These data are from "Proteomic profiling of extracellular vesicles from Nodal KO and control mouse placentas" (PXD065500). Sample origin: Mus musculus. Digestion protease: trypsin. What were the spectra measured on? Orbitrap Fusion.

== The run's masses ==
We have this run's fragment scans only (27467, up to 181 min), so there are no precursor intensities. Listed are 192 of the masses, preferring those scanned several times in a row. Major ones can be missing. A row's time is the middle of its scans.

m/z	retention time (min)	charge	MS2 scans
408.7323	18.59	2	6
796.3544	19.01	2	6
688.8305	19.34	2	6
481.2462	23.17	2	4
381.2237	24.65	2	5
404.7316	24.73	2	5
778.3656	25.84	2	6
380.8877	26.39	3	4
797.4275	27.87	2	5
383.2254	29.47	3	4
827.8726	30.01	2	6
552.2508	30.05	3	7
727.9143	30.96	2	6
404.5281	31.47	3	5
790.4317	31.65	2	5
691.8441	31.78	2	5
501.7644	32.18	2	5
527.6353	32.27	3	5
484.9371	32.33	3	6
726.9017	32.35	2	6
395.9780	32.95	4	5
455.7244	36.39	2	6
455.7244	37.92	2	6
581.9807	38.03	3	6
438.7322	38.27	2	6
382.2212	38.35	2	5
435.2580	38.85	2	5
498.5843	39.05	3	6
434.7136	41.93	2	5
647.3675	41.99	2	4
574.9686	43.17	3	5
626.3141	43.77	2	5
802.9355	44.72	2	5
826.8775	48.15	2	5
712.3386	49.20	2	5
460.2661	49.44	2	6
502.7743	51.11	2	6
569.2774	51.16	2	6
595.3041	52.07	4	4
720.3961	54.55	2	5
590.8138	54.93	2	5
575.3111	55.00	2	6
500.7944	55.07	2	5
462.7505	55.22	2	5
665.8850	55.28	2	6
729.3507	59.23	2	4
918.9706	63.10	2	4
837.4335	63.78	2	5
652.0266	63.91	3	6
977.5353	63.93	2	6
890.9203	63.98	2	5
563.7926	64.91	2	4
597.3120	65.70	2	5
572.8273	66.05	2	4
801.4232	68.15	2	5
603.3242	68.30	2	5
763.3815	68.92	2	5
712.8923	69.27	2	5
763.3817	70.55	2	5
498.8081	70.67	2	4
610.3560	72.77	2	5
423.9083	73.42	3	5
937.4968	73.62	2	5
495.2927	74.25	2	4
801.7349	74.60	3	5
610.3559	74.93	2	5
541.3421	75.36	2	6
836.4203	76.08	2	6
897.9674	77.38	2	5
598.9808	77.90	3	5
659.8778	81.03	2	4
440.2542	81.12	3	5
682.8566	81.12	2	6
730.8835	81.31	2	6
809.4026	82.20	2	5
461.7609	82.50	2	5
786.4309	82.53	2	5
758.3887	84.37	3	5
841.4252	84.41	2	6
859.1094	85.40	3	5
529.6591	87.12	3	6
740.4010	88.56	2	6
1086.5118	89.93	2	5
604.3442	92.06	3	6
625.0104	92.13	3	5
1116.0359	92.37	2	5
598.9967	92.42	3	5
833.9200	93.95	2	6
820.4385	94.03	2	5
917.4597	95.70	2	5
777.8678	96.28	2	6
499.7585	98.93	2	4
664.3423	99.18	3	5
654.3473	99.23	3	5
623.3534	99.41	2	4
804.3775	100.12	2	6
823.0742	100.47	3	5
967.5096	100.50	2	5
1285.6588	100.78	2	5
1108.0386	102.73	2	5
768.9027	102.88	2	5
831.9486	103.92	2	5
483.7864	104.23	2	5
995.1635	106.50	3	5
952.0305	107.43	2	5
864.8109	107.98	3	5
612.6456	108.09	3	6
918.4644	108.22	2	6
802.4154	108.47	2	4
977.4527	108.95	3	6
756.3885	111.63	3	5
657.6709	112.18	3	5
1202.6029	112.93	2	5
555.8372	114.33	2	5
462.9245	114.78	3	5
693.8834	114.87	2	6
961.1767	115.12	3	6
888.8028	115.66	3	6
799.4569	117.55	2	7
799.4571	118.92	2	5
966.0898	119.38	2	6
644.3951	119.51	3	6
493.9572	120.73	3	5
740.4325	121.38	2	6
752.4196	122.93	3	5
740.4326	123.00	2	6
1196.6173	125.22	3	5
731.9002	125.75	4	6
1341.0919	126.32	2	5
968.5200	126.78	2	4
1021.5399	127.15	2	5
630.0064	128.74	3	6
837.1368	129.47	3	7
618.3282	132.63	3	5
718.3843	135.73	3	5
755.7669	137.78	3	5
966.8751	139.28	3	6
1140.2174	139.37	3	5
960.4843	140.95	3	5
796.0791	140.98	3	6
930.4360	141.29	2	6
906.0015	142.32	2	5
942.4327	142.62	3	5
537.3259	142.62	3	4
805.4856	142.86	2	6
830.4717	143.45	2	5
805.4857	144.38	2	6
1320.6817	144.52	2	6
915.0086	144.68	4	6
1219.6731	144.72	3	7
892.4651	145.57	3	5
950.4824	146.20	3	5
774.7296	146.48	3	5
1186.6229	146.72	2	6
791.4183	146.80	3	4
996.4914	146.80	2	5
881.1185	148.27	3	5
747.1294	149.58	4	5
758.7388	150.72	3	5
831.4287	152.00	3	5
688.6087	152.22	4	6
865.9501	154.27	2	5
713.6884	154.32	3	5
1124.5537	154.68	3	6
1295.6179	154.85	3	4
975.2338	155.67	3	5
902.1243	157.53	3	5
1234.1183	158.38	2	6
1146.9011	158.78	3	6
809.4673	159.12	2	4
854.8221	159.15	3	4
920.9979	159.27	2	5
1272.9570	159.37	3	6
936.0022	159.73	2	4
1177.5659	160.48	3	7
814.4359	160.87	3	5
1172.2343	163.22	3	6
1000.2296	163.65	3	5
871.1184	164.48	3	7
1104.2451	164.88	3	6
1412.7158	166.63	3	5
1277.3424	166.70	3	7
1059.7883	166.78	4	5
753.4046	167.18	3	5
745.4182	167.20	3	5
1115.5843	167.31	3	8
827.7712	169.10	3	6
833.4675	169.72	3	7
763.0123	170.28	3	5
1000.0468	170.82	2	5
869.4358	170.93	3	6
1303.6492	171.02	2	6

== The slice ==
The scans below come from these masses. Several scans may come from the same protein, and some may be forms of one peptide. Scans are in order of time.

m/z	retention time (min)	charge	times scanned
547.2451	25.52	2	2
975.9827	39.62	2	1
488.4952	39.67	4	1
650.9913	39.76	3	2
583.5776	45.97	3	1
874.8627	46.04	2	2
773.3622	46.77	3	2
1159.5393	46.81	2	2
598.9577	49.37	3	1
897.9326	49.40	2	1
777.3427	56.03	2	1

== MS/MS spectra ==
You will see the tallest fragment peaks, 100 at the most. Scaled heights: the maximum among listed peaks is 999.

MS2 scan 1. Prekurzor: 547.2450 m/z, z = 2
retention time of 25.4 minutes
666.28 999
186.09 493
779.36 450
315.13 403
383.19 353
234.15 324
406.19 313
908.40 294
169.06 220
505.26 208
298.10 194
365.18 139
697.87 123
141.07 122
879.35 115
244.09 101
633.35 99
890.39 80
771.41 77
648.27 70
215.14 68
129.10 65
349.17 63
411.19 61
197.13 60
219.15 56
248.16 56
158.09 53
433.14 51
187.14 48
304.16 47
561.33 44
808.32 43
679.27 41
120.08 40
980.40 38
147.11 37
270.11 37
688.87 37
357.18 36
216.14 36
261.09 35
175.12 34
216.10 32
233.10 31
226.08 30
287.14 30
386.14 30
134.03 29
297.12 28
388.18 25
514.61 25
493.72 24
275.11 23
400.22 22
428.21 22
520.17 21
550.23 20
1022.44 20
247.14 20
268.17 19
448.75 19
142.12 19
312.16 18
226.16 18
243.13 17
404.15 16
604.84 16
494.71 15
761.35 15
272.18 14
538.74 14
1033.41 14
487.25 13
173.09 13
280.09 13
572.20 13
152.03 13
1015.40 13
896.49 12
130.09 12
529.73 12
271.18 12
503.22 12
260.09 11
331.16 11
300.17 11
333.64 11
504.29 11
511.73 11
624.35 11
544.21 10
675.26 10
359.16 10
Marked peaks:
* 147.11 = y1
* 234.15 = y2
* 349.17 = y3
* 406.19 = y4
* 505.26 = y5
* 666.28 = y6
* 333.64 = y6(2+)
* 779.36 = y7
* 908.40 = y8
* 1022.44 = y9
* 511.73 = y9(2+)
* 186.09 = b2
* 315.13 = b3
* 428.21 = b4
* 129.10 = y1-H2O
* 130.09 = y1-NH3
* 216.14 = y2-H2O
* 331.16 = y3-H2O
* 388.18 = y4-H2O
* 487.25 = y5-H2O
* 648.27 = y6-H2O
* 761.35 = y7-H2O
* 890.39 = y8-H2O
* 503.22 = y9-NH3(2+)
* 169.06 = b2-NH3
* 297.12 = b3-H2O
* 298.10 = b3-NH3
* 411.19 = b4-NH3
* 572.20 = b5-NH3
* 158.09 = a2
* 287.14 = a3
* 400.22 = a4
* 538.74 = prec-NH3(2+)
* 215.14 = int. EI-CO
* 216.10 = int. NE-CO
* 226.08 = int. NE-H2O
* 233.10 = int. C[+58.0055]V-CO
* 243.13 = int. EI
* 244.09 = int. NE
* 260.09 = int. GDS
* 261.09 = int. C[+58.0055]V
* 275.11 = int. IC[+58.0055]
* 357.18 = int. NEI
* 359.16 = int. VGDS
* 386.14 = int. EIC[+58.0055]-H2O
* 404.15 = int. EIC[+58.0055]
* 433.14 = int. C[+58.0055]VGD
Proposed sequence: ANEIC[+58.0055]VGDSK 90%

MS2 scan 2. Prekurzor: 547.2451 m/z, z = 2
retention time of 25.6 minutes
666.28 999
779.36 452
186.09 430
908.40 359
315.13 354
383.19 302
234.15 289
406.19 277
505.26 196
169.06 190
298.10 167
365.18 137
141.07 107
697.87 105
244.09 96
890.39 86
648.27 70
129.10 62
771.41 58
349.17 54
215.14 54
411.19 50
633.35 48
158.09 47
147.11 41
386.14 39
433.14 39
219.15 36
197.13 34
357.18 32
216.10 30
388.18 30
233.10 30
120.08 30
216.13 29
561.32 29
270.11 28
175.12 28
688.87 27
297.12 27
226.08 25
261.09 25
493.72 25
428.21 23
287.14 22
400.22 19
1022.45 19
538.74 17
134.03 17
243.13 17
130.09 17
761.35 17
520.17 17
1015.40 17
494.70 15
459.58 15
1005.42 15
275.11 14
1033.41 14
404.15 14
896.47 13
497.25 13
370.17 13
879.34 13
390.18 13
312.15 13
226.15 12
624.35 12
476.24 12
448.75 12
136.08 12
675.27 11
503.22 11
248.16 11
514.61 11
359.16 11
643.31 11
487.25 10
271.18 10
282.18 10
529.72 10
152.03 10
The same precursor as scan 1 and at about the same time. Recurring here: scan 1's y2, y3, y4, y5, y6, y7, y8 and y9.
Marked peaks:
* 147.11 = y1
* 234.15 = y2
* 349.17 = y3
* 406.19 = y4
* 505.26 = y5
* 666.28 = y6
* 779.36 = y7
* 390.18 = y7(2+)
* 908.40 = y8
* 1022.45 = y9
* 186.09 = b2
* 315.13 = b3
* 428.21 = b4
* 129.10 = y1-H2O
* 130.09 = y1-NH3
* 216.13 = y2-H2O
* 388.18 = y4-H2O
* 487.25 = y5-H2O
* 648.27 = y6-H2O
* 761.35 = y7-H2O
* 890.39 = y8-H2O
* 1005.42 = y9-NH3
* 503.22 = y9-NH3(2+)
* 169.06 = b2-NH3
* 297.12 = b3-H2O
* 298.10 = b3-NH3
* 411.19 = b4-NH3
* 158.09 = a2
* 287.14 = a3
* 400.22 = a4
* 538.74 = prec-NH3(2+)
* 215.14 = int. EI-CO
* 216.10 = int. NE-CO
* 226.08 = int. NE-H2O
* 233.10 = int. C[+58.0055]V-CO
* 243.13 = int. EI
* 244.09 = int. NE
* 261.09 = int. C[+58.0055]V
* 275.11 = int. IC[+58.0055]
* 357.18 = int. NEI
* 359.16 = int. VGDS
* 386.14 = int. EIC[+58.0055]-H2O
* 404.15 = int. EIC[+58.0055]
* 433.14 = int. C[+58.0055]VGD
Proposed sequence: ANEIC[+58.0055]VGDSK 90%

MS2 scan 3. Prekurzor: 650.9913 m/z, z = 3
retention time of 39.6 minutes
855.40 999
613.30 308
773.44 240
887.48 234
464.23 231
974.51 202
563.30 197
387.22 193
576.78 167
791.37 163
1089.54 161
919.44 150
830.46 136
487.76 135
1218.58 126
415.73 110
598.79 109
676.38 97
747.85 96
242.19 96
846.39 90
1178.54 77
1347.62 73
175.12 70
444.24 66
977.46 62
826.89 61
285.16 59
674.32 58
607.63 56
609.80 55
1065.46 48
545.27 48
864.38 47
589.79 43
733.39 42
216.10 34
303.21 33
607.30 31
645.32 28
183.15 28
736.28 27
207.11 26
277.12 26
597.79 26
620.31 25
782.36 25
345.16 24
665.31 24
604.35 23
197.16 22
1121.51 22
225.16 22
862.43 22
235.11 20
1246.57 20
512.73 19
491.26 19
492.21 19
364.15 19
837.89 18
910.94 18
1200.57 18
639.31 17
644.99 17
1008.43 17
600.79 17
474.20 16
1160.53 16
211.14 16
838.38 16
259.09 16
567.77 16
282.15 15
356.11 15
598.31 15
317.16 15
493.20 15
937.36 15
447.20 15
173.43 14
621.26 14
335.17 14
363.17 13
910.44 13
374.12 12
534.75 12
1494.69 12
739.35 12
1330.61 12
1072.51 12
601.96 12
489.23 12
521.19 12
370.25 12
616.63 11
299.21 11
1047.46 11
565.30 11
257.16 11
Marked peaks:
* 175.12 = y1
* 303.21 = y2
* 464.23 = y3
* 563.30 = y4
* 282.15 = y4(2+)
* 676.38 = y5
* 773.44 = y6
* 387.22 = y6(2+)
* 830.46 = y7
* 415.73 = y7(2+)
* 887.48 = y8
* 444.24 = y8(2+)
* 974.51 = y9
* 487.76 = y9(2+)
* 1089.54 = y10
* 545.27 = y10(2+)
* 1218.58 = y11
* 609.80 = y11(2+)
* 1347.62 = y12
* 674.32 = y12(2+)
* 1494.69 = y13
* 747.85 = y13(2+)
* 791.37 = y14(2+)
* 826.89 = y15(2+)
* 855.40 = y16(2+)
* 919.44 = y17(2+)
* 613.30 = y17(3+)
* 242.19 = b2
* 299.21 = b3
* 370.25 = b4
* 604.35 = b6
* 733.39 = b7
* 862.43 = b8
* 977.46 = b9
* 489.23 = b9(2+)
* 1121.51 = b11
* 1178.54 = b12
* 447.20 = y3-NH3
* 1072.51 = y10-NH3
* 1200.57 = y11-H2O
* 600.79 = y11-H2O(2+)
* 665.31 = y12-H2O(2+)
* 782.36 = y14-H2O(2+)
* 846.39 = y16-H2O(2+)
* 910.44 = y17-H2O(2+)
* 225.16 = b2-NH3
* 1160.53 = b12-H2O
* 644.99 = prec-H2O(3+)
* 645.32 = prec-NH3(3+)
* 183.15 = int. PL-CO
* 207.11 = int. SF-CO
* 211.14 = int. PL
* 216.10 = int. GAS
* 235.11 = int. SF
* 257.16 = int. KGA
* 259.09 = int. EE
* 277.12 = int. FE
* 356.11 = int. EED-H2O
* 363.17 = int. GASF
* 364.15 = int. SFE
* 374.12 = int. EED
* 493.20 = int. SFEE
* 521.19 = int. FEED
* 910.94 = y17-H2O(2+) 13C
Proposed sequence: IKGASFEEDSGGPLVC[+58.0055]KR 90%

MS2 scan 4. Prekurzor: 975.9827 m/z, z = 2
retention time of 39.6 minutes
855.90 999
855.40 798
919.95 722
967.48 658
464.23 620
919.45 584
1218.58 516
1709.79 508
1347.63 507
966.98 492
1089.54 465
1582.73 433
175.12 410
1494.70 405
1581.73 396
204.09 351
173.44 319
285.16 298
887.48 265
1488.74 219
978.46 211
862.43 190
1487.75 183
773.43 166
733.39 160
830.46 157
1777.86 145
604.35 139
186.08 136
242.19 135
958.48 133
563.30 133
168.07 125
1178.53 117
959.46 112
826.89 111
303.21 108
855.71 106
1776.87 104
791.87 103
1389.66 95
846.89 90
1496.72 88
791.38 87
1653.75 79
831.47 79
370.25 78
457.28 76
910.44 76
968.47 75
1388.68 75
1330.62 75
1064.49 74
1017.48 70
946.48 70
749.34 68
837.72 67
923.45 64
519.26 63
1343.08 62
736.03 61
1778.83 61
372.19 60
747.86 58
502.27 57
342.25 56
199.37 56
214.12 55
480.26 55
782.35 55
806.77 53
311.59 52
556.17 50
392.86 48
Same neutral mass as scan 3, in a different charge state and at about the same time. The peaks in common include scan 3's y11, y12, y13, y13(2+), y14(2+), y15(2+), y16(2+) and y17(2+).
Marked peaks:
* 175.12 = y1
* 303.21 = y2
* 464.23 = y3
* 563.30 = y4
* 773.43 = y6
* 830.46 = y7
* 887.48 = y8
* 1089.54 = y10
* 1218.58 = y11
* 1347.63 = y12
* 1494.70 = y13
* 747.86 = y13(2+)
* 1581.73 = y14
* 791.38 = y14(2+)
* 826.89 = y15(2+)
* 1709.79 = y16
* 855.40 = y16(2+)
* 919.45 = y17(2+)
* 242.19 = b2
* 370.25 = b4
* 457.28 = b5
* 604.35 = b6
* 733.39 = b7
* 862.43 = b8
* 1064.49 = b10
* 1178.53 = b12
* 1388.68 = b14
* 1487.75 = b15
* 1776.87 = b17
* 1330.62 = y12-NH3
* 846.89 = y16-NH3(2+)
* 910.44 = y17-H2O(2+)
* 959.46 = b9-H2O
* 342.25 = a4
* 966.98 = prec-H2O(2+)
* 967.48 = prec-NH3(2+)
* 502.27 = int. LVC[+58.0055]K
* 791.87 = y14(2+) 13C
* 831.47 = y7 13C
* 855.90 = y16(2+) 13C
* 919.95 = y17(2+) 13C
* 1389.66 = b14 13C
* 1488.74 = b15 13C
* 1582.73 = y14 13C
* 1777.86 = b17 13C
Proposed sequence: IKGASFEEDSGGPLVC[+58.0055]KR 90%

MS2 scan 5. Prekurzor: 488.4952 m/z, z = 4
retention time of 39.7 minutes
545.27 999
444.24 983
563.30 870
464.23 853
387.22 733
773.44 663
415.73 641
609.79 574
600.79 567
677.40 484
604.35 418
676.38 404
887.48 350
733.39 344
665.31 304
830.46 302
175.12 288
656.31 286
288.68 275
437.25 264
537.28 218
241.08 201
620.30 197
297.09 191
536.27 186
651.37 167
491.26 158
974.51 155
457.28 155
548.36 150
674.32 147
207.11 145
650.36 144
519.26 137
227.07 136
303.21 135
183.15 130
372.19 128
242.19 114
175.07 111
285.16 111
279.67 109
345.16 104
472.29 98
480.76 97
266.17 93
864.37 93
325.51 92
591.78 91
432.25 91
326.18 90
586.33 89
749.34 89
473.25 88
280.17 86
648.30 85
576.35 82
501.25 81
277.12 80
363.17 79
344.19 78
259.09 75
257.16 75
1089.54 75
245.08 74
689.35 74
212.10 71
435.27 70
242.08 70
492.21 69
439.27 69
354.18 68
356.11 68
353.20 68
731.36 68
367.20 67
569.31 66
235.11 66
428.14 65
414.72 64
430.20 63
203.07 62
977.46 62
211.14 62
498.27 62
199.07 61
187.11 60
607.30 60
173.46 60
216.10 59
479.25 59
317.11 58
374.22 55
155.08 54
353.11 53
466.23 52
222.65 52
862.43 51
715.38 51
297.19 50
The same neutral mass as scan 3, in a different charge state and at about the same time. Recurring here: scan 3's y7(2+), y8, y8(2+), y9, y10, y10(2+), y11(2+) and y12(2+).
Marked peaks:
* 175.12 = y1
* 303.21 = y2
* 464.23 = y3
* 563.30 = y4
* 676.38 = y5
* 773.44 = y6
* 387.22 = y6(2+)
* 830.46 = y7
* 415.73 = y7(2+)
* 887.48 = y8
* 444.24 = y8(2+)
* 974.51 = y9
* 325.51 = y9(3+)
* 1089.54 = y10
* 545.27 = y10(2+)
* 609.79 = y11(2+)
* 674.32 = y12(2+)
* 242.19 = b2
* 457.28 = b5
* 604.35 = b6
* 733.39 = b7
* 367.20 = b7(2+)
* 862.43 = b8
* 977.46 = b9
* 536.27 = y10-H2O(2+)
* 600.79 = y11-H2O(2+)
* 665.31 = y12-H2O(2+)
* 439.27 = b5-H2O
* 586.33 = b6-H2O
* 715.38 = b7-H2O
* 576.35 = a6
* 155.08 = int. GP
* 175.07 = int. DS-CO
* 183.15 = int. PL-CO
* 203.07 = int. DS
* 207.11 = int. SF-CO
* 211.14 = int. PL
* 212.10 = int. GGP
* 216.10 = int. GAS
* 227.07 = int. ED-H2O
* 235.11 = int. SF
* 241.08 = int. EE-H2O
* 245.08 = int. ED
* 257.16 = int. KGA
* 259.09 = int. EE
* 277.12 = int. FE
* 317.11 = int. DSGG
* 344.19 = int. KGAS
* 363.17 = int. GASF
Proposed sequence: IKGASFEEDSGGPLVC[+58.0055]KR 90%

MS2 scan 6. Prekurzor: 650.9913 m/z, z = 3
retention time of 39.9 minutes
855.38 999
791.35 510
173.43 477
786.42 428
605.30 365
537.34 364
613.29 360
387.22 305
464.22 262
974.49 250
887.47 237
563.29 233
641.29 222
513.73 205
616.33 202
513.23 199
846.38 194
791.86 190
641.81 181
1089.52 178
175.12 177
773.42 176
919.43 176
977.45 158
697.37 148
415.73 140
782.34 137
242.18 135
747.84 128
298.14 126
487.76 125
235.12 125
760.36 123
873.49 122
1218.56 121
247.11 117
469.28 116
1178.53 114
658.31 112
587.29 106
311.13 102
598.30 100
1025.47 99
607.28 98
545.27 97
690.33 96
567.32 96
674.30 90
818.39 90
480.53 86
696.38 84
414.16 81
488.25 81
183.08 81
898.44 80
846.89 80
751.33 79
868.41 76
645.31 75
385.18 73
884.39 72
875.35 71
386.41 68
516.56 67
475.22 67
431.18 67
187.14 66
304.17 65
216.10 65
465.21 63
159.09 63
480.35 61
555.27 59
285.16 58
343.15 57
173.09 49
The same precursor as scan 3 and at about the same time. The peaks in common include that scan's y10, y10(2+), y11, y13(2+), y14(2+), y16(2+), y17(2+) and y17(3+).
Marked peaks:
* 175.12 = y1
* 464.22 = y3
* 563.29 = y4
* 773.42 = y6
* 387.22 = y6(2+)
* 415.73 = y7(2+)
* 887.47 = y8
* 974.49 = y9
* 487.76 = y9(2+)
* 1089.52 = y10
* 545.27 = y10(2+)
* 1218.56 = y11
* 674.30 = y12(2+)
* 747.84 = y13(2+)
* 791.35 = y14(2+)
* 855.38 = y16(2+)
* 919.43 = y17(2+)
* 613.29 = y17(3+)
* 242.18 = b2
* 977.45 = b9
* 1178.53 = b12
* 782.34 = y14-H2O(2+)
* 846.38 = y16-H2O(2+)
* 645.31 = prec-NH3(3+)
* 216.10 = int. GAS
* 488.25 = y9(2+) 13C
* 791.86 = y14(2+) 13C
* 846.89 = y16-H2O(2+) 13C
Proposed sequence: IKGASFEEDSGGPLVC[+58.0055]KR 90%

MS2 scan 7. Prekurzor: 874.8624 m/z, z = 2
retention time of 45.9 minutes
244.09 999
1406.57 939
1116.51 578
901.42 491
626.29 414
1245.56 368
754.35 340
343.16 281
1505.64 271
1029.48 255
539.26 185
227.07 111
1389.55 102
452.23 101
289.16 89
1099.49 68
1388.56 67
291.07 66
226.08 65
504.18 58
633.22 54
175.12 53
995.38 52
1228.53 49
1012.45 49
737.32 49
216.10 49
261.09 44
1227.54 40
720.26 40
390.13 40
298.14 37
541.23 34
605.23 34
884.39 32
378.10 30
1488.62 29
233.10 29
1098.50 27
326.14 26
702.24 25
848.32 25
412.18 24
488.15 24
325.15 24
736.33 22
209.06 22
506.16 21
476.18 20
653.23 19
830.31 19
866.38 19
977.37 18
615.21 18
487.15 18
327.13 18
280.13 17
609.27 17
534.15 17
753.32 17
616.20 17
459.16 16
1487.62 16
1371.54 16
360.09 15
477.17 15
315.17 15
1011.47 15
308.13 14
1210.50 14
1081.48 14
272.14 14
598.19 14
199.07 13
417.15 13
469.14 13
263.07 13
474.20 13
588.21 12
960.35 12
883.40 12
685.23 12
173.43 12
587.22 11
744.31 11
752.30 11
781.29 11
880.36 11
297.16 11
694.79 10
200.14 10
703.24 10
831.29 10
Marked peaks:
* 175.12 = y1
* 289.16 = y2
* 452.23 = y3
* 539.26 = y4
* 626.29 = y5
* 754.35 = y6
* 901.42 = y7
* 1029.48 = y8
* 1116.51 = y9
* 1245.56 = y10
* 1406.57 = y11
* 1505.64 = y12
* 753.32 = y12(2+)
* 244.09 = b2
* 343.16 = b3
* 504.18 = b4
* 633.22 = b5
* 720.26 = b6
* 848.32 = b7
* 995.38 = b8
* 272.14 = y2-NH3
* 609.27 = y5-NH3
* 736.33 = y6-H2O
* 737.32 = y6-NH3
* 883.40 = y7-H2O
* 884.39 = y7-NH3
* 1011.47 = y8-H2O
* 1012.45 = y8-NH3
* 1098.50 = y9-H2O
* 1099.49 = y9-NH3
* 1227.54 = y10-H2O
* 1228.53 = y10-NH3
* 1388.56 = y11-H2O
* 1389.55 = y11-NH3
* 694.79 = y11-H2O(2+)
* 1487.62 = y12-H2O
* 1488.62 = y12-NH3
* 744.31 = y12-H2O(2+)
* 226.08 = b2-H2O
* 227.07 = b2-NH3
* 325.15 = b3-H2O
* 326.14 = b3-NH3
* 487.15 = b4-NH3
* 615.21 = b5-H2O
* 616.20 = b5-NH3
* 702.24 = b6-H2O
* 830.31 = b7-H2O
* 831.29 = b7-NH3
* 977.37 = b8-H2O
* 216.10 = a2
* 315.17 = a3
* 476.18 = a4
* 605.23 = a5
* 233.10 = int. VC[+58.0055]-CO
* 261.09 = int. VC[+58.0055]
* 263.07 = int. C[+58.0055]E-CO
* 291.07 = int. C[+58.0055]E
* 360.09 = int. C[+58.0055]ES-H2O
* 378.10 = int. C[+58.0055]ES
* 390.13 = int. VC[+58.0055]E
* 477.17 = int. VC[+58.0055]ES
* 506.16 = int. C[+58.0055]ESQ
* 703.24 = b6-H2O 13C
Proposed sequence: DQVC[+58.0055]ESQFQSSYNR 90%

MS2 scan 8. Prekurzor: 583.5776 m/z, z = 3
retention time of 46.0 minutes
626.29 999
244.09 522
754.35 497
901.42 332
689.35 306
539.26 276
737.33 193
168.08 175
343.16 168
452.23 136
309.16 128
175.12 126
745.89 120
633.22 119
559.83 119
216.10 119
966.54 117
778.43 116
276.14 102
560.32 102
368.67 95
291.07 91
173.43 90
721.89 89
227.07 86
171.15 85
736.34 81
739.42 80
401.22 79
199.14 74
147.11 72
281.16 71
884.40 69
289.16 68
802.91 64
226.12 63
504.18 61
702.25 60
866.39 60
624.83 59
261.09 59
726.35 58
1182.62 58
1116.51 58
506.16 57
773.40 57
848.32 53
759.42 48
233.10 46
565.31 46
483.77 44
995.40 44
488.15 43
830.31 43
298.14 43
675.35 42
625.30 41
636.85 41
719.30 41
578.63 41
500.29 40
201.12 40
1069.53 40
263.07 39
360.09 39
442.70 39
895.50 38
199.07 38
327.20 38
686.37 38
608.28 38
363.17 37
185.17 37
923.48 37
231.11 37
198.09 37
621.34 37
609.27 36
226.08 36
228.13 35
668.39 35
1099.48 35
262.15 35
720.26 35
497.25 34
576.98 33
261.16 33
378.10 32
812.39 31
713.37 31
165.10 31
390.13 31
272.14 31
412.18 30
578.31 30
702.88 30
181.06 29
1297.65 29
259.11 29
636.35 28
Same neutral mass as scan 7, in a different charge state and at about the same time. The peaks in common include scan 7's y1, y2, y3, y4, y5, y6, y7 and y9.
Marked peaks:
* 175.12 = y1
* 289.16 = y2
* 452.23 = y3
* 539.26 = y4
* 626.29 = y5
* 754.35 = y6
* 901.42 = y7
* 1116.51 = y9
* 244.09 = b2
* 343.16 = b3
* 504.18 = b4
* 633.22 = b5
* 720.26 = b6
* 848.32 = b7
* 272.14 = y2-NH3
* 608.28 = y5-H2O
* 609.27 = y5-NH3
* 736.34 = y6-H2O
* 737.33 = y6-NH3
* 368.67 = y6-H2O(2+)
* 884.40 = y7-NH3
* 442.70 = y7-NH3(2+)
* 1099.48 = y9-NH3
* 226.08 = b2-H2O
* 227.07 = b2-NH3
* 702.25 = b6-H2O
* 830.31 = b7-H2O
* 216.10 = a2
* 228.13 = int. QV
* 233.10 = int. VC[+58.0055]-CO
* 261.09 = int. VC[+58.0055]
* 263.07 = int. C[+58.0055]E-CO
* 276.14 = int. QF
* 291.07 = int. C[+58.0055]E
* 360.09 = int. C[+58.0055]ES-H2O
* 363.17 = int. SQF
* 378.10 = int. C[+58.0055]ES
* 390.13 = int. VC[+58.0055]E
* 506.16 = int. C[+58.0055]ESQ
Proposed sequence: DQVC[+58.0055]ESQFQSSYNR 90%

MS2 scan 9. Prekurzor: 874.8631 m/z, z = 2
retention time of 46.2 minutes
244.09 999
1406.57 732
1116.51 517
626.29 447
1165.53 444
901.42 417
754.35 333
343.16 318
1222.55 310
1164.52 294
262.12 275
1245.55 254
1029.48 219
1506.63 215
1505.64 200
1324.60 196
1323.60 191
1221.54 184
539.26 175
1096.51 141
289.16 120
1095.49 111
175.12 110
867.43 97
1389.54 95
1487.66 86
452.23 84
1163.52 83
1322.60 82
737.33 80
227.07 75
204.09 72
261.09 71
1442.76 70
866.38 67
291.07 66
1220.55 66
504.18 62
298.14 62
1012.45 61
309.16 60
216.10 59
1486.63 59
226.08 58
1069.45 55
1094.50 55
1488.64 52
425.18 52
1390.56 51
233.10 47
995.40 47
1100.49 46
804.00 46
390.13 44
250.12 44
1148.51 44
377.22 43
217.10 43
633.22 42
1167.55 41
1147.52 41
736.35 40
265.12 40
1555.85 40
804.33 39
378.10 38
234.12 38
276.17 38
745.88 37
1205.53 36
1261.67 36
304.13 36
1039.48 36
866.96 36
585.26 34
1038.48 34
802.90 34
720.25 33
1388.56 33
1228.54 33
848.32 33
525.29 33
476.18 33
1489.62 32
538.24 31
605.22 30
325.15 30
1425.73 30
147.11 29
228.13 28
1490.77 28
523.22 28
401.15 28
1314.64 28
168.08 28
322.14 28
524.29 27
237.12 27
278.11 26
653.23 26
Same neutral mass as scan 8, at another charge and at about the same time. Recurring here: scan 8's y1, y2, y3, y4, y5, y6, y7 and y9.
Marked peaks:
* 175.12 = y1
* 289.16 = y2
* 452.23 = y3
* 539.26 = y4
* 626.29 = y5
* 754.35 = y6
* 901.42 = y7
* 1029.48 = y8
* 1116.51 = y9
* 1245.55 = y10
* 1406.57 = y11
* 1505.64 = y12
* 244.09 = b2
* 343.16 = b3
* 504.18 = b4
* 633.22 = b5
* 720.25 = b6
* 736.35 = y6-H2O
* 1012.45 = y8-NH3
* 1228.54 = y10-NH3
* 1388.56 = y11-H2O
* 1389.54 = y11-NH3
* 226.08 = b2-H2O
* 227.07 = b2-NH3
* 325.15 = b3-H2O
* 216.10 = a2
* 476.18 = a4
* 605.22 = a5
* 228.13 = int. QV
* 233.10 = int. VC[+58.0055]-CO
* 250.12 = int. YN-CO
* 261.09 = int. VC[+58.0055]
* 278.11 = int. YN
* 291.07 = int. C[+58.0055]E
* 378.10 = int. C[+58.0055]ES
* 390.13 = int. VC[+58.0055]E
* 1390.56 = y11-NH3 13C
* 1506.63 = y12 13C
Proposed sequence: DQVC[+58.0055]ESQFQSSYNR 90%

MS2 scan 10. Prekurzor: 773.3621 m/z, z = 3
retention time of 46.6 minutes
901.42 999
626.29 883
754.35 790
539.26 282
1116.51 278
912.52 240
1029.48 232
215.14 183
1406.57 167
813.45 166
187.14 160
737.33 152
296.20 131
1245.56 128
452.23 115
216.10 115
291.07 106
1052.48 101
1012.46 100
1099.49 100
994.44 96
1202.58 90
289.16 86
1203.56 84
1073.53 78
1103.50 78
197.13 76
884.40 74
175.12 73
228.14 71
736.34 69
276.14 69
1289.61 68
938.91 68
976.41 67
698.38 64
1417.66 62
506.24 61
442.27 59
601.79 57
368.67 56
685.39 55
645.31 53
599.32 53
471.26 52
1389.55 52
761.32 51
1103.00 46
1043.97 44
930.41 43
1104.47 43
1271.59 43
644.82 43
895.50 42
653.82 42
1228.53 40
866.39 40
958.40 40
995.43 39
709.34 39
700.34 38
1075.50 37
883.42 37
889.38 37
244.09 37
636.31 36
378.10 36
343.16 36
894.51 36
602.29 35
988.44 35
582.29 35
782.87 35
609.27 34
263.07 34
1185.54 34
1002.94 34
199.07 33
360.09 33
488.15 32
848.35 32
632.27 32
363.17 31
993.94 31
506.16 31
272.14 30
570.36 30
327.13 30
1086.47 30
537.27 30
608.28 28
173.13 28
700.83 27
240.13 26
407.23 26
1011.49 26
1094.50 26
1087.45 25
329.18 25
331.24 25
Compared with scan 9, this peptide measures about 569.35 Da heavier. Recurring here: that scan's y4, y5, y6, y7, y8, y9, y10 and y11. Shifted by that mass: that scan's b2 to 813.45 (b7 here), b3 to 912.52 (b8 here), b4 to 1073.53 (b9 here), b5 to 1202.58 (b10 here), b6 to 1289.61 (b11 here).
Marked peaks:
* 175.12 = y1
* 289.16 = y2
* 452.23 = y3
* 539.26 = y4
* 626.29 = y5
* 754.35 = y6
* 901.42 = y7
* 1029.48 = y8
* 1116.51 = y9
* 1245.56 = y10
* 1406.57 = y11
* 938.91 = y15(2+)
* 1002.94 = y16(2+)
* 1052.48 = y17(2+)
* 1103.00 = y18(2+)
* 215.14 = b2
* 442.27 = b4
* 570.36 = b5
* 685.39 = b6
* 813.45 = b7
* 407.23 = b7(2+)
* 912.52 = b8
* 1073.53 = b9
* 537.27 = b9(2+)
* 1202.58 = b10
* 601.79 = b10(2+)
* 1289.61 = b11
* 645.31 = b11(2+)
* 1417.66 = b12
* 709.34 = b12(2+)
* 782.87 = b13(2+)
* 272.14 = y2-NH3
* 608.28 = y5-H2O
* 609.27 = y5-NH3
* 736.34 = y6-H2O
* 737.33 = y6-NH3
* 368.67 = y6-H2O(2+)
* 883.42 = y7-H2O
* 884.40 = y7-NH3
* 1012.46 = y8-NH3
* 506.24 = y8-H2O(2+)
* 1099.49 = y9-NH3
* 1228.53 = y10-NH3
* 1389.55 = y11-NH3
* 930.41 = y15-NH3(2+)
* 993.94 = y16-H2O(2+)
* 994.44 = y16-NH3(2+)
* 1043.97 = y17-NH3(2+)
* 1094.50 = y18-NH3(2+)
* 197.13 = b2-H2O
* 296.20 = b3-H2O
* 894.51 = b8-H2O
* 895.50 = b8-NH3
* 1185.54 = b10-NH3
* 1271.59 = b11-H2O
* 636.31 = b11-H2O(2+)
* 187.14 = a2
* 216.10 = int. SQ
* 228.14 = int. VQ
* 244.09 = int. DQ
* 263.07 = int. C[+58.0055]E-CO
* 276.14 = int. QF
* 291.07 = int. C[+58.0055]E
* 329.18 = int. TVQ
* 343.16 = int. DQV
* 360.09 = int. C[+58.0055]ES-H2O
* 363.17 = int. SQF
* 378.10 = int. C[+58.0055]ES
* 471.26 = int. VQKD
* 506.16 = int. C[+58.0055]ESQ
* 602.29 = b10(2+) 13C
* 1103.50 = y18(2+) 13C
* 1203.56 = b10 13C
Proposed sequence: LTVQKDQVC[+58.0055]ESQFQSSYNR 90%

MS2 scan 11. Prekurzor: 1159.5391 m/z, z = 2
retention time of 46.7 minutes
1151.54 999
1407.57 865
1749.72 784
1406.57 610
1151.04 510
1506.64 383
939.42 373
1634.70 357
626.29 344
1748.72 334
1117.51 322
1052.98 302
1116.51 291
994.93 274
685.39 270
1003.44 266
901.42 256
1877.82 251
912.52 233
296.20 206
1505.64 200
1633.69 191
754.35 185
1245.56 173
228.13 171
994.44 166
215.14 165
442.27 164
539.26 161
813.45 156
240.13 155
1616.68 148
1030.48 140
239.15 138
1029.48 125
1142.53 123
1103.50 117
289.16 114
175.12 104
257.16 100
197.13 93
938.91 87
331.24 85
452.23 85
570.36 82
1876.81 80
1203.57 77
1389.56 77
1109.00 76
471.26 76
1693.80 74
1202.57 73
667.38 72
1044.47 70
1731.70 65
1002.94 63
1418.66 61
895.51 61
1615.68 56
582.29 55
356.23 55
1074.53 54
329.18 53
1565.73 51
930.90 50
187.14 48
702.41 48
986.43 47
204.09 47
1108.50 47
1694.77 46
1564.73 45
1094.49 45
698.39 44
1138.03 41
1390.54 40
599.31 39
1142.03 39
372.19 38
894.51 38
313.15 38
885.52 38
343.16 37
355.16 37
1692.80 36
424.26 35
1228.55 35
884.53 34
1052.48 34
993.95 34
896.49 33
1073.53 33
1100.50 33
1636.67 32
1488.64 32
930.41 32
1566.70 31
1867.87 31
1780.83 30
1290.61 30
Same neutral mass as scan 10, at another charge and at about the same time. The peaks in common include scan 10's y7, y8, y9, y10, y11, y15(2+), y16(2+) and y17(2+).
Marked peaks:
* 175.12 = y1
* 289.16 = y2
* 452.23 = y3
* 539.26 = y4
* 626.29 = y5
* 754.35 = y6
* 901.42 = y7
* 1029.48 = y8
* 1116.51 = y9
* 1245.56 = y10
* 1406.57 = y11
* 1505.64 = y12
* 1633.69 = y13
* 1748.72 = y14
* 1876.81 = y15
* 938.91 = y15(2+)
* 1002.94 = y16(2+)
* 1052.48 = y17(2+)
* 215.14 = b2
* 442.27 = b4
* 570.36 = b5
* 685.39 = b6
* 813.45 = b7
* 912.52 = b8
* 1073.53 = b9
* 1202.57 = b10
* 1564.73 = b13
* 1692.80 = b14
* 1615.68 = y13-H2O
* 1616.68 = y13-NH3
* 1731.70 = y14-NH3
* 930.41 = y15-NH3(2+)
* 994.44 = y16-NH3(2+)
* 1094.49 = y18-NH3(2+)
* 197.13 = b2-H2O
* 296.20 = b3-H2O
* 424.26 = b4-H2O
* 667.38 = b6-H2O
* 894.51 = b8-H2O
* 187.14 = a2
* 884.53 = a8
* 1151.04 = prec-NH3(2+)
* 228.13 = int. VQ
* 257.16 = int. QK
* 329.18 = int. TVQ
* 343.16 = int. DQV
* 356.23 = int. VQK
* 372.19 = int. QKD
* 471.26 = int. VQKD
* 885.52 = a8 13C
* 930.90 = y15-NH3(2+) 13C
* 994.93 = y16-NH3(2+) 13C
* 1030.48 = y8 13C
* 1117.51 = y9 13C
* 1151.54 = prec-NH3(2+) 13C
* 1203.57 = b10 13C
* 1407.57 = y11 13C
* 1565.73 = b13 13C
* 1634.70 = y13 13C
Proposed sequence: LTVQKDQVC[+58.0055]ESQFQSSYNR 90%

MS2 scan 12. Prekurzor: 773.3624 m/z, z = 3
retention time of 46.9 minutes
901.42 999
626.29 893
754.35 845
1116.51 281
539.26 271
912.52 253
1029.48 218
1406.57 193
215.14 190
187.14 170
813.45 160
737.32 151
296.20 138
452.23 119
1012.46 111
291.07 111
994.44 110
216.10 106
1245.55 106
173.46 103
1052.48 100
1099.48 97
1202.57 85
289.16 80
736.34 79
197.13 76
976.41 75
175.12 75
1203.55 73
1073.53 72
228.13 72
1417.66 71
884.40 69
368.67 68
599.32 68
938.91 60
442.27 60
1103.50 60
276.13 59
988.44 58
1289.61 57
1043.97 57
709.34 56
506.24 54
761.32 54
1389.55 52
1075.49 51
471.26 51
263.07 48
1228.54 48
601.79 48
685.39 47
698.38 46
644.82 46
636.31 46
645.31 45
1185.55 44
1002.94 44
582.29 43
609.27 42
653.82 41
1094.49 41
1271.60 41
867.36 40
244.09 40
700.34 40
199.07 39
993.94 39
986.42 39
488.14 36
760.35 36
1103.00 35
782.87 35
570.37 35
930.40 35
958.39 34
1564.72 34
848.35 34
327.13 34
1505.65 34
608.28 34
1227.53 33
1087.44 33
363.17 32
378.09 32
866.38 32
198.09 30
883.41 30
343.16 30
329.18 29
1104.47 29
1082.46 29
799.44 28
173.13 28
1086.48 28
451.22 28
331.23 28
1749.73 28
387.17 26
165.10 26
Same precursor as scan 10 and at about the same time. Shared peaks include scan 10's y8, y9, y10, y11, y15(2+), y16(2+), y17(2+) and y18(2+).
Marked peaks:
* 175.12 = y1
* 289.16 = y2
* 452.23 = y3
* 539.26 = y4
* 626.29 = y5
* 754.35 = y6
* 901.42 = y7
* 451.22 = y7(2+)
* 1029.48 = y8
* 1116.51 = y9
* 1245.55 = y10
* 1406.57 = y11
* 938.91 = y15(2+)
* 1002.94 = y16(2+)
* 1052.48 = y17(2+)
* 1103.00 = y18(2+)
* 215.14 = b2
* 442.27 = b4
* 570.37 = b5
* 685.39 = b6
* 813.45 = b7
* 912.52 = b8
* 1073.53 = b9
* 1202.57 = b10
* 601.79 = b10(2+)
* 1289.61 = b11
* 645.31 = b11(2+)
* 1417.66 = b12
* 709.34 = b12(2+)
* 1564.72 = b13
* 782.87 = b13(2+)
* 608.28 = y5-H2O
* 736.34 = y6-H2O
* 737.32 = y6-NH3
* 368.67 = y6-H2O(2+)
* 883.41 = y7-H2O
* 884.40 = y7-NH3
* 1012.46 = y8-NH3
* 506.24 = y8-H2O(2+)
* 1099.48 = y9-NH3
* 1227.53 = y10-H2O
* 1389.55 = y11-NH3
* 930.40 = y15-NH3(2+)
* 993.94 = y16-H2O(2+)
* 994.44 = y16-NH3(2+)
* 1043.97 = y17-NH3(2+)
* 1094.49 = y18-NH3(2+)
* 197.13 = b2-H2O
* 296.20 = b3-H2O
* 1185.55 = b10-NH3
* 1271.60 = b11-H2O
* 636.31 = b11-H2O(2+)
* 700.34 = b12-H2O(2+)
* 187.14 = a2
* 198.09 = int. SQ-H2O
* 216.10 = int. SQ
* 228.13 = int. VQ
* 244.09 = int. DQ
* 263.07 = int. C[+58.0055]E-CO
* 276.13 = int. QF
* 291.07 = int. C[+58.0055]E
* 329.18 = int. TVQ
* 343.16 = int. DQV
* 363.17 = int. SQF
* 378.09 = int. C[+58.0055]ES
* 471.26 = int. VQKD
* 1103.50 = y18(2+) 13C
* 1228.54 = y10-H2O 13C
Proposed sequence: LTVQKDQVC[+58.0055]ESQFQSSYNR 90%

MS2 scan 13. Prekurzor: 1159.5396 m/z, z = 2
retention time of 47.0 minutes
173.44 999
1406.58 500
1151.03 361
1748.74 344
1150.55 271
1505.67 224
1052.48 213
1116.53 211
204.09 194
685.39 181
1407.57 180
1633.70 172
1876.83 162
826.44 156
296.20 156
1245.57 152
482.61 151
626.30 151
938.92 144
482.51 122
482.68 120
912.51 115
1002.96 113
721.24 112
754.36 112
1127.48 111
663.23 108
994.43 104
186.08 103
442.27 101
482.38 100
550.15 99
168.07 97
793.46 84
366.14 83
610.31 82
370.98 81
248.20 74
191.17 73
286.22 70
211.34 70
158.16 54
The same neutral mass as scan 10, at another charge and at about the same time. The peaks in common include scan 10's y5, y6, y9, y10, y11, y15(2+), y16(2+) and y17(2+).
Marked peaks:
* 626.30 = y5
* 754.36 = y6
* 1116.53 = y9
* 1245.57 = y10
* 1406.58 = y11
* 1505.67 = y12
* 1633.70 = y13
* 1748.74 = y14
* 1876.83 = y15
* 938.92 = y15(2+)
* 1002.96 = y16(2+)
* 1052.48 = y17(2+)
* 442.27 = b4
* 685.39 = b6
* 912.51 = b8
* 994.43 = y16-NH3(2+)
* 296.20 = b3-H2O
* 286.22 = a3
* 1150.55 = prec-H2O(2+)
* 1151.03 = prec-NH3(2+)
* 1407.57 = y11 13C
Proposed sequence: LTVQKDQVC[+58.0055]ESQFQSSYNR 90%

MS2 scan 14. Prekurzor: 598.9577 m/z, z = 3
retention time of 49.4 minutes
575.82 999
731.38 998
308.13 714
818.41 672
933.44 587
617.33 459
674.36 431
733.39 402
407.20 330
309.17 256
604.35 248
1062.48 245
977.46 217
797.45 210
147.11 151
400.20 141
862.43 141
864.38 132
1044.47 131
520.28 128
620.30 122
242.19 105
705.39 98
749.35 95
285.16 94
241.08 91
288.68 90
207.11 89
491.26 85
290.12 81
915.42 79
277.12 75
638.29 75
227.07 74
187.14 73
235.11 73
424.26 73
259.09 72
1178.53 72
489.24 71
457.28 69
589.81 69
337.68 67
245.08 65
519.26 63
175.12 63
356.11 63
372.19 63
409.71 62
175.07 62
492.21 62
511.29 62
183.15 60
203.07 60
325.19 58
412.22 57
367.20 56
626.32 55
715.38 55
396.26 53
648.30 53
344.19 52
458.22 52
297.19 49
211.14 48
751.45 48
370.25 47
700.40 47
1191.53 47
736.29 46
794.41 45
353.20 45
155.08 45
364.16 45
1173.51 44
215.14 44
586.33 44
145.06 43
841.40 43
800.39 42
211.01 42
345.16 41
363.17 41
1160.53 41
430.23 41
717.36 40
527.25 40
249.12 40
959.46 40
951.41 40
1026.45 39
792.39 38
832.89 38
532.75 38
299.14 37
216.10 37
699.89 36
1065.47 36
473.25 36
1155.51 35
Relative to scan 4, the neutral mass is about 156.10 Da lighter. The peaks in common include that scan's b2, b4, b5, b6, b7, b8 and b12. Moved by the same mass: scan 4's y2 to 147.11 (y1 here), y3 to 308.13 (y2 here), y4 to 407.20 (y3 here), y6 to 617.33 (y5 here), y7 to 674.36 (y6 here).
Marked peaks:
* 147.11 = y1
* 308.13 = y2
* 407.20 = y3
* 520.28 = y4
* 617.33 = y5
* 309.17 = y5(2+)
* 674.36 = y6
* 337.68 = y6(2+)
* 731.38 = y7
* 818.41 = y8
* 409.71 = y8(2+)
* 933.44 = y9
* 1062.48 = y10
* 1191.53 = y11
* 841.40 = y16(2+)
* 242.19 = b2
* 370.25 = b4
* 457.28 = b5
* 604.35 = b6
* 733.39 = b7
* 367.20 = b7(2+)
* 862.43 = b8
* 977.46 = b9
* 489.24 = b9(2+)
* 532.75 = b10(2+)
* 1178.53 = b12
* 290.12 = y2-H2O
* 800.39 = y8-H2O
* 915.42 = y9-H2O
* 458.22 = y9-H2O(2+)
* 1044.47 = y10-H2O
* 1173.51 = y11-H2O
* 586.33 = b6-H2O
* 715.38 = b7-H2O
* 959.46 = b9-H2O
* 1160.53 = b12-H2O
* 705.39 = a7
* 145.06 = int. SG
* 155.08 = int. GP
* 175.07 = int. DS-CO
* 183.15 = int. PL-CO
* 203.07 = int. DS
* 207.11 = int. SF-CO
* 211.14 = int. PL
* 216.10 = int. GAS
* 227.07 = int. ED-H2O
* 235.11 = int. SF
* 241.08 = int. EE-H2O
* 245.08 = int. ED
* 249.12 = int. FE-CO
* 259.09 = int. EE
* 277.12 = int. FE
* 299.14 = int. SGGP
* 325.19 = int. GGPL
* 344.19 = int. KGAS
* 363.17 = int. GASF
* 364.16 = int. SFE
Proposed sequence: IKGASFEEDSGGPLVC[+58.0055]K 90%

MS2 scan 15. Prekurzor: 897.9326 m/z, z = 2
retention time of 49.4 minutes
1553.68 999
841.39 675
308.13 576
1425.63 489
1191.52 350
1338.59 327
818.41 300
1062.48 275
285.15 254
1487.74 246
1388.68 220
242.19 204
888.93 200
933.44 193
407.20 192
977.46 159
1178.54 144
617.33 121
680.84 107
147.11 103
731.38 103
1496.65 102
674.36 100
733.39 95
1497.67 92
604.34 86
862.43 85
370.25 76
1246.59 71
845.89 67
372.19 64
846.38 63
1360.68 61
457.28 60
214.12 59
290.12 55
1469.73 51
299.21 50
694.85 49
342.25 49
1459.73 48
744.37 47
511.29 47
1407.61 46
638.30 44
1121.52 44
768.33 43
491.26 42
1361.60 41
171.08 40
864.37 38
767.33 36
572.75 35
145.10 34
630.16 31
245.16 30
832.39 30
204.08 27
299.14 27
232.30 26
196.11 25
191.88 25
Same neutral mass as scan 14, at another charge and at about the same time. Shared peaks include scan 14's y5, y6, y7, y8, y9, y10, y11 and y16(2+).
Marked peaks:
* 147.11 = y1
* 308.13 = y2
* 407.20 = y3
* 617.33 = y5
* 674.36 = y6
* 731.38 = y7
* 818.41 = y8
* 933.44 = y9
* 1062.48 = y10
* 1191.52 = y11
* 1338.59 = y12
* 1425.63 = y13
* 1496.65 = y14
* 1553.68 = y15
* 841.39 = y16(2+)
* 242.19 = b2
* 299.21 = b3
* 370.25 = b4
* 457.28 = b5
* 604.34 = b6
* 733.39 = b7
* 862.43 = b8
* 977.46 = b9
* 1121.52 = b11
* 1178.54 = b12
* 638.30 = b13(2+)
* 1388.68 = b14
* 1487.74 = b15
* 744.37 = b15(2+)
* 290.12 = y2-H2O
* 1407.61 = y13-H2O
* 768.33 = y15-H2O(2+)
* 832.39 = y16-H2O(2+)
* 1469.73 = b15-H2O
* 342.25 = a4
* 1360.68 = a14
* 1459.73 = a15
* 888.93 = prec-H2O(2+)
* 299.14 = int. SGGP
* 1497.67 = y14 13C
Proposed sequence: IKGASFEEDSGGPLVC[+58.0055]K 90%

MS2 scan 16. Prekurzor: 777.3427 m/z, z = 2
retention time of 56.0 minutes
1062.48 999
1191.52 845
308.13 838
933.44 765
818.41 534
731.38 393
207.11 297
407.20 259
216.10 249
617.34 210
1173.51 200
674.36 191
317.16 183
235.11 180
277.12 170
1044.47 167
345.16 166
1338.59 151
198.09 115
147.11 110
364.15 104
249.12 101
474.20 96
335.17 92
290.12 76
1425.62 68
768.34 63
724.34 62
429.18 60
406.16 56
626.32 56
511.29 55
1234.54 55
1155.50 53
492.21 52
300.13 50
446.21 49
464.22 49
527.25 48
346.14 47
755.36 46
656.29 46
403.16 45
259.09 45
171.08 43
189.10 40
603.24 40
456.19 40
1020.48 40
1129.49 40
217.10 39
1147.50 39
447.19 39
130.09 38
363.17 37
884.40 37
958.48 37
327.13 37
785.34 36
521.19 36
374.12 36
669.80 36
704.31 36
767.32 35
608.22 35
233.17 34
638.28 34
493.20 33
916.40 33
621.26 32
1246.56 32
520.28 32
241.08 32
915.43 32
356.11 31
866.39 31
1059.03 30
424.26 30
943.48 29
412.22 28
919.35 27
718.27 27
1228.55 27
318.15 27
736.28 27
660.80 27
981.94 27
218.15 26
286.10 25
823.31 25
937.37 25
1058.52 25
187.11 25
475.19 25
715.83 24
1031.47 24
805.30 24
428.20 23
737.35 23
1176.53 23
Against scan 15, this peptide measures about 241.18 Da lighter. Recurring here: that scan's y6, y7, y8, y9, y10, y11, y12 and y13. Shifted by that mass: scan 15's b5 to 216.10 (b3 here), b6 to 363.17 (b4 here), b7 to 492.21 (b5 here), b8 to 621.26 (b6 here), b9 to 736.28 (b7 here).
Marked peaks:
* 147.11 = y1
* 308.13 = y2
* 407.20 = y3
* 520.28 = y4
* 617.34 = y5
* 674.36 = y6
* 731.38 = y7
* 818.41 = y8
* 933.44 = y9
* 1062.48 = y10
* 1191.52 = y11
* 1338.59 = y12
* 669.80 = y12(2+)
* 1425.62 = y13
* 216.10 = b3
* 363.17 = b4
* 492.21 = b5
* 621.26 = b6
* 736.28 = b7
* 823.31 = b8
* 1147.50 = b12
* 1246.56 = b13
* 130.09 = y1-NH3
* 290.12 = y2-H2O
* 915.43 = y9-H2O
* 916.40 = y9-NH3
* 1044.47 = y10-H2O
* 1173.51 = y11-H2O
* 660.80 = y12-H2O(2+)
* 704.31 = y13-H2O(2+)
* 198.09 = b3-H2O
* 345.16 = b4-H2O
* 474.20 = b5-H2O
* 603.24 = b6-H2O
* 718.27 = b7-H2O
* 805.30 = b8-H2O
* 919.35 = b10-H2O
* 1129.49 = b12-H2O
* 1228.55 = b13-H2O
* 335.17 = a4
* 464.22 = a5
* 768.34 = prec-H2O(2+)
* 207.11 = int. SF-CO
* 217.10 = int. SF-H2O
* 235.11 = int. SF
* 241.08 = int. EE-H2O
* 249.12 = int. FE-CO
* 259.09 = int. EE
* 277.12 = int. FE
* 346.14 = int. SFE-H2O
* 356.11 = int. EED-H2O
* 364.15 = int. SFE
* 374.12 = int. EED
* 406.16 = int. FEE
* 493.20 = int. SFEE
* 521.19 = int. FEED
Proposed sequence: GASFEEDSGGPLVC[+58.0055]K 90%

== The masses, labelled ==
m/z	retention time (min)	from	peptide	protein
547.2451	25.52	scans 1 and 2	ANEIC[+58.0055]VGDSK	Gzmc
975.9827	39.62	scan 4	IKGASFEEDSGGPLVC[+58.0055]KR	Gzmc
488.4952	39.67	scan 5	IKGASFEEDSGGPLVC[+58.0055]KR	Gzmc
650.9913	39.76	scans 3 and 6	IKGASFEEDSGGPLVC[+58.0055]KR	Gzmc
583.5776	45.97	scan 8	DQVC[+58.0055]ESQFQSSYNR	Gzmc
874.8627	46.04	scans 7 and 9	DQVC[+58.0055]ESQFQSSYNR	Gzmc
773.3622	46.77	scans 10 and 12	LTVQKDQVC[+58.0055]ESQFQSSYNR	Gzmc
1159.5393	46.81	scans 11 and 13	LTVQKDQVC[+58.0055]ESQFQSSYNR	Gzmc
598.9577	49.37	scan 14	IKGASFEEDSGGPLVC[+58.0055]K	Gzmc
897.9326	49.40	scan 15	IKGASFEEDSGGPLVC[+58.0055]K	Gzmc
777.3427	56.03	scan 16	GASFEEDSGGPLVC[+58.0055]K	Gzmc

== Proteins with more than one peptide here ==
- Scans 1, 2, 3, 4, 5, 6, 7, 8, 9, 10, 11, 12, 13, 14, 15 and 16: 6 peptides of Granzyme C (Gzmc, P08882). These scans cover residues 166-212 of its 248 residues.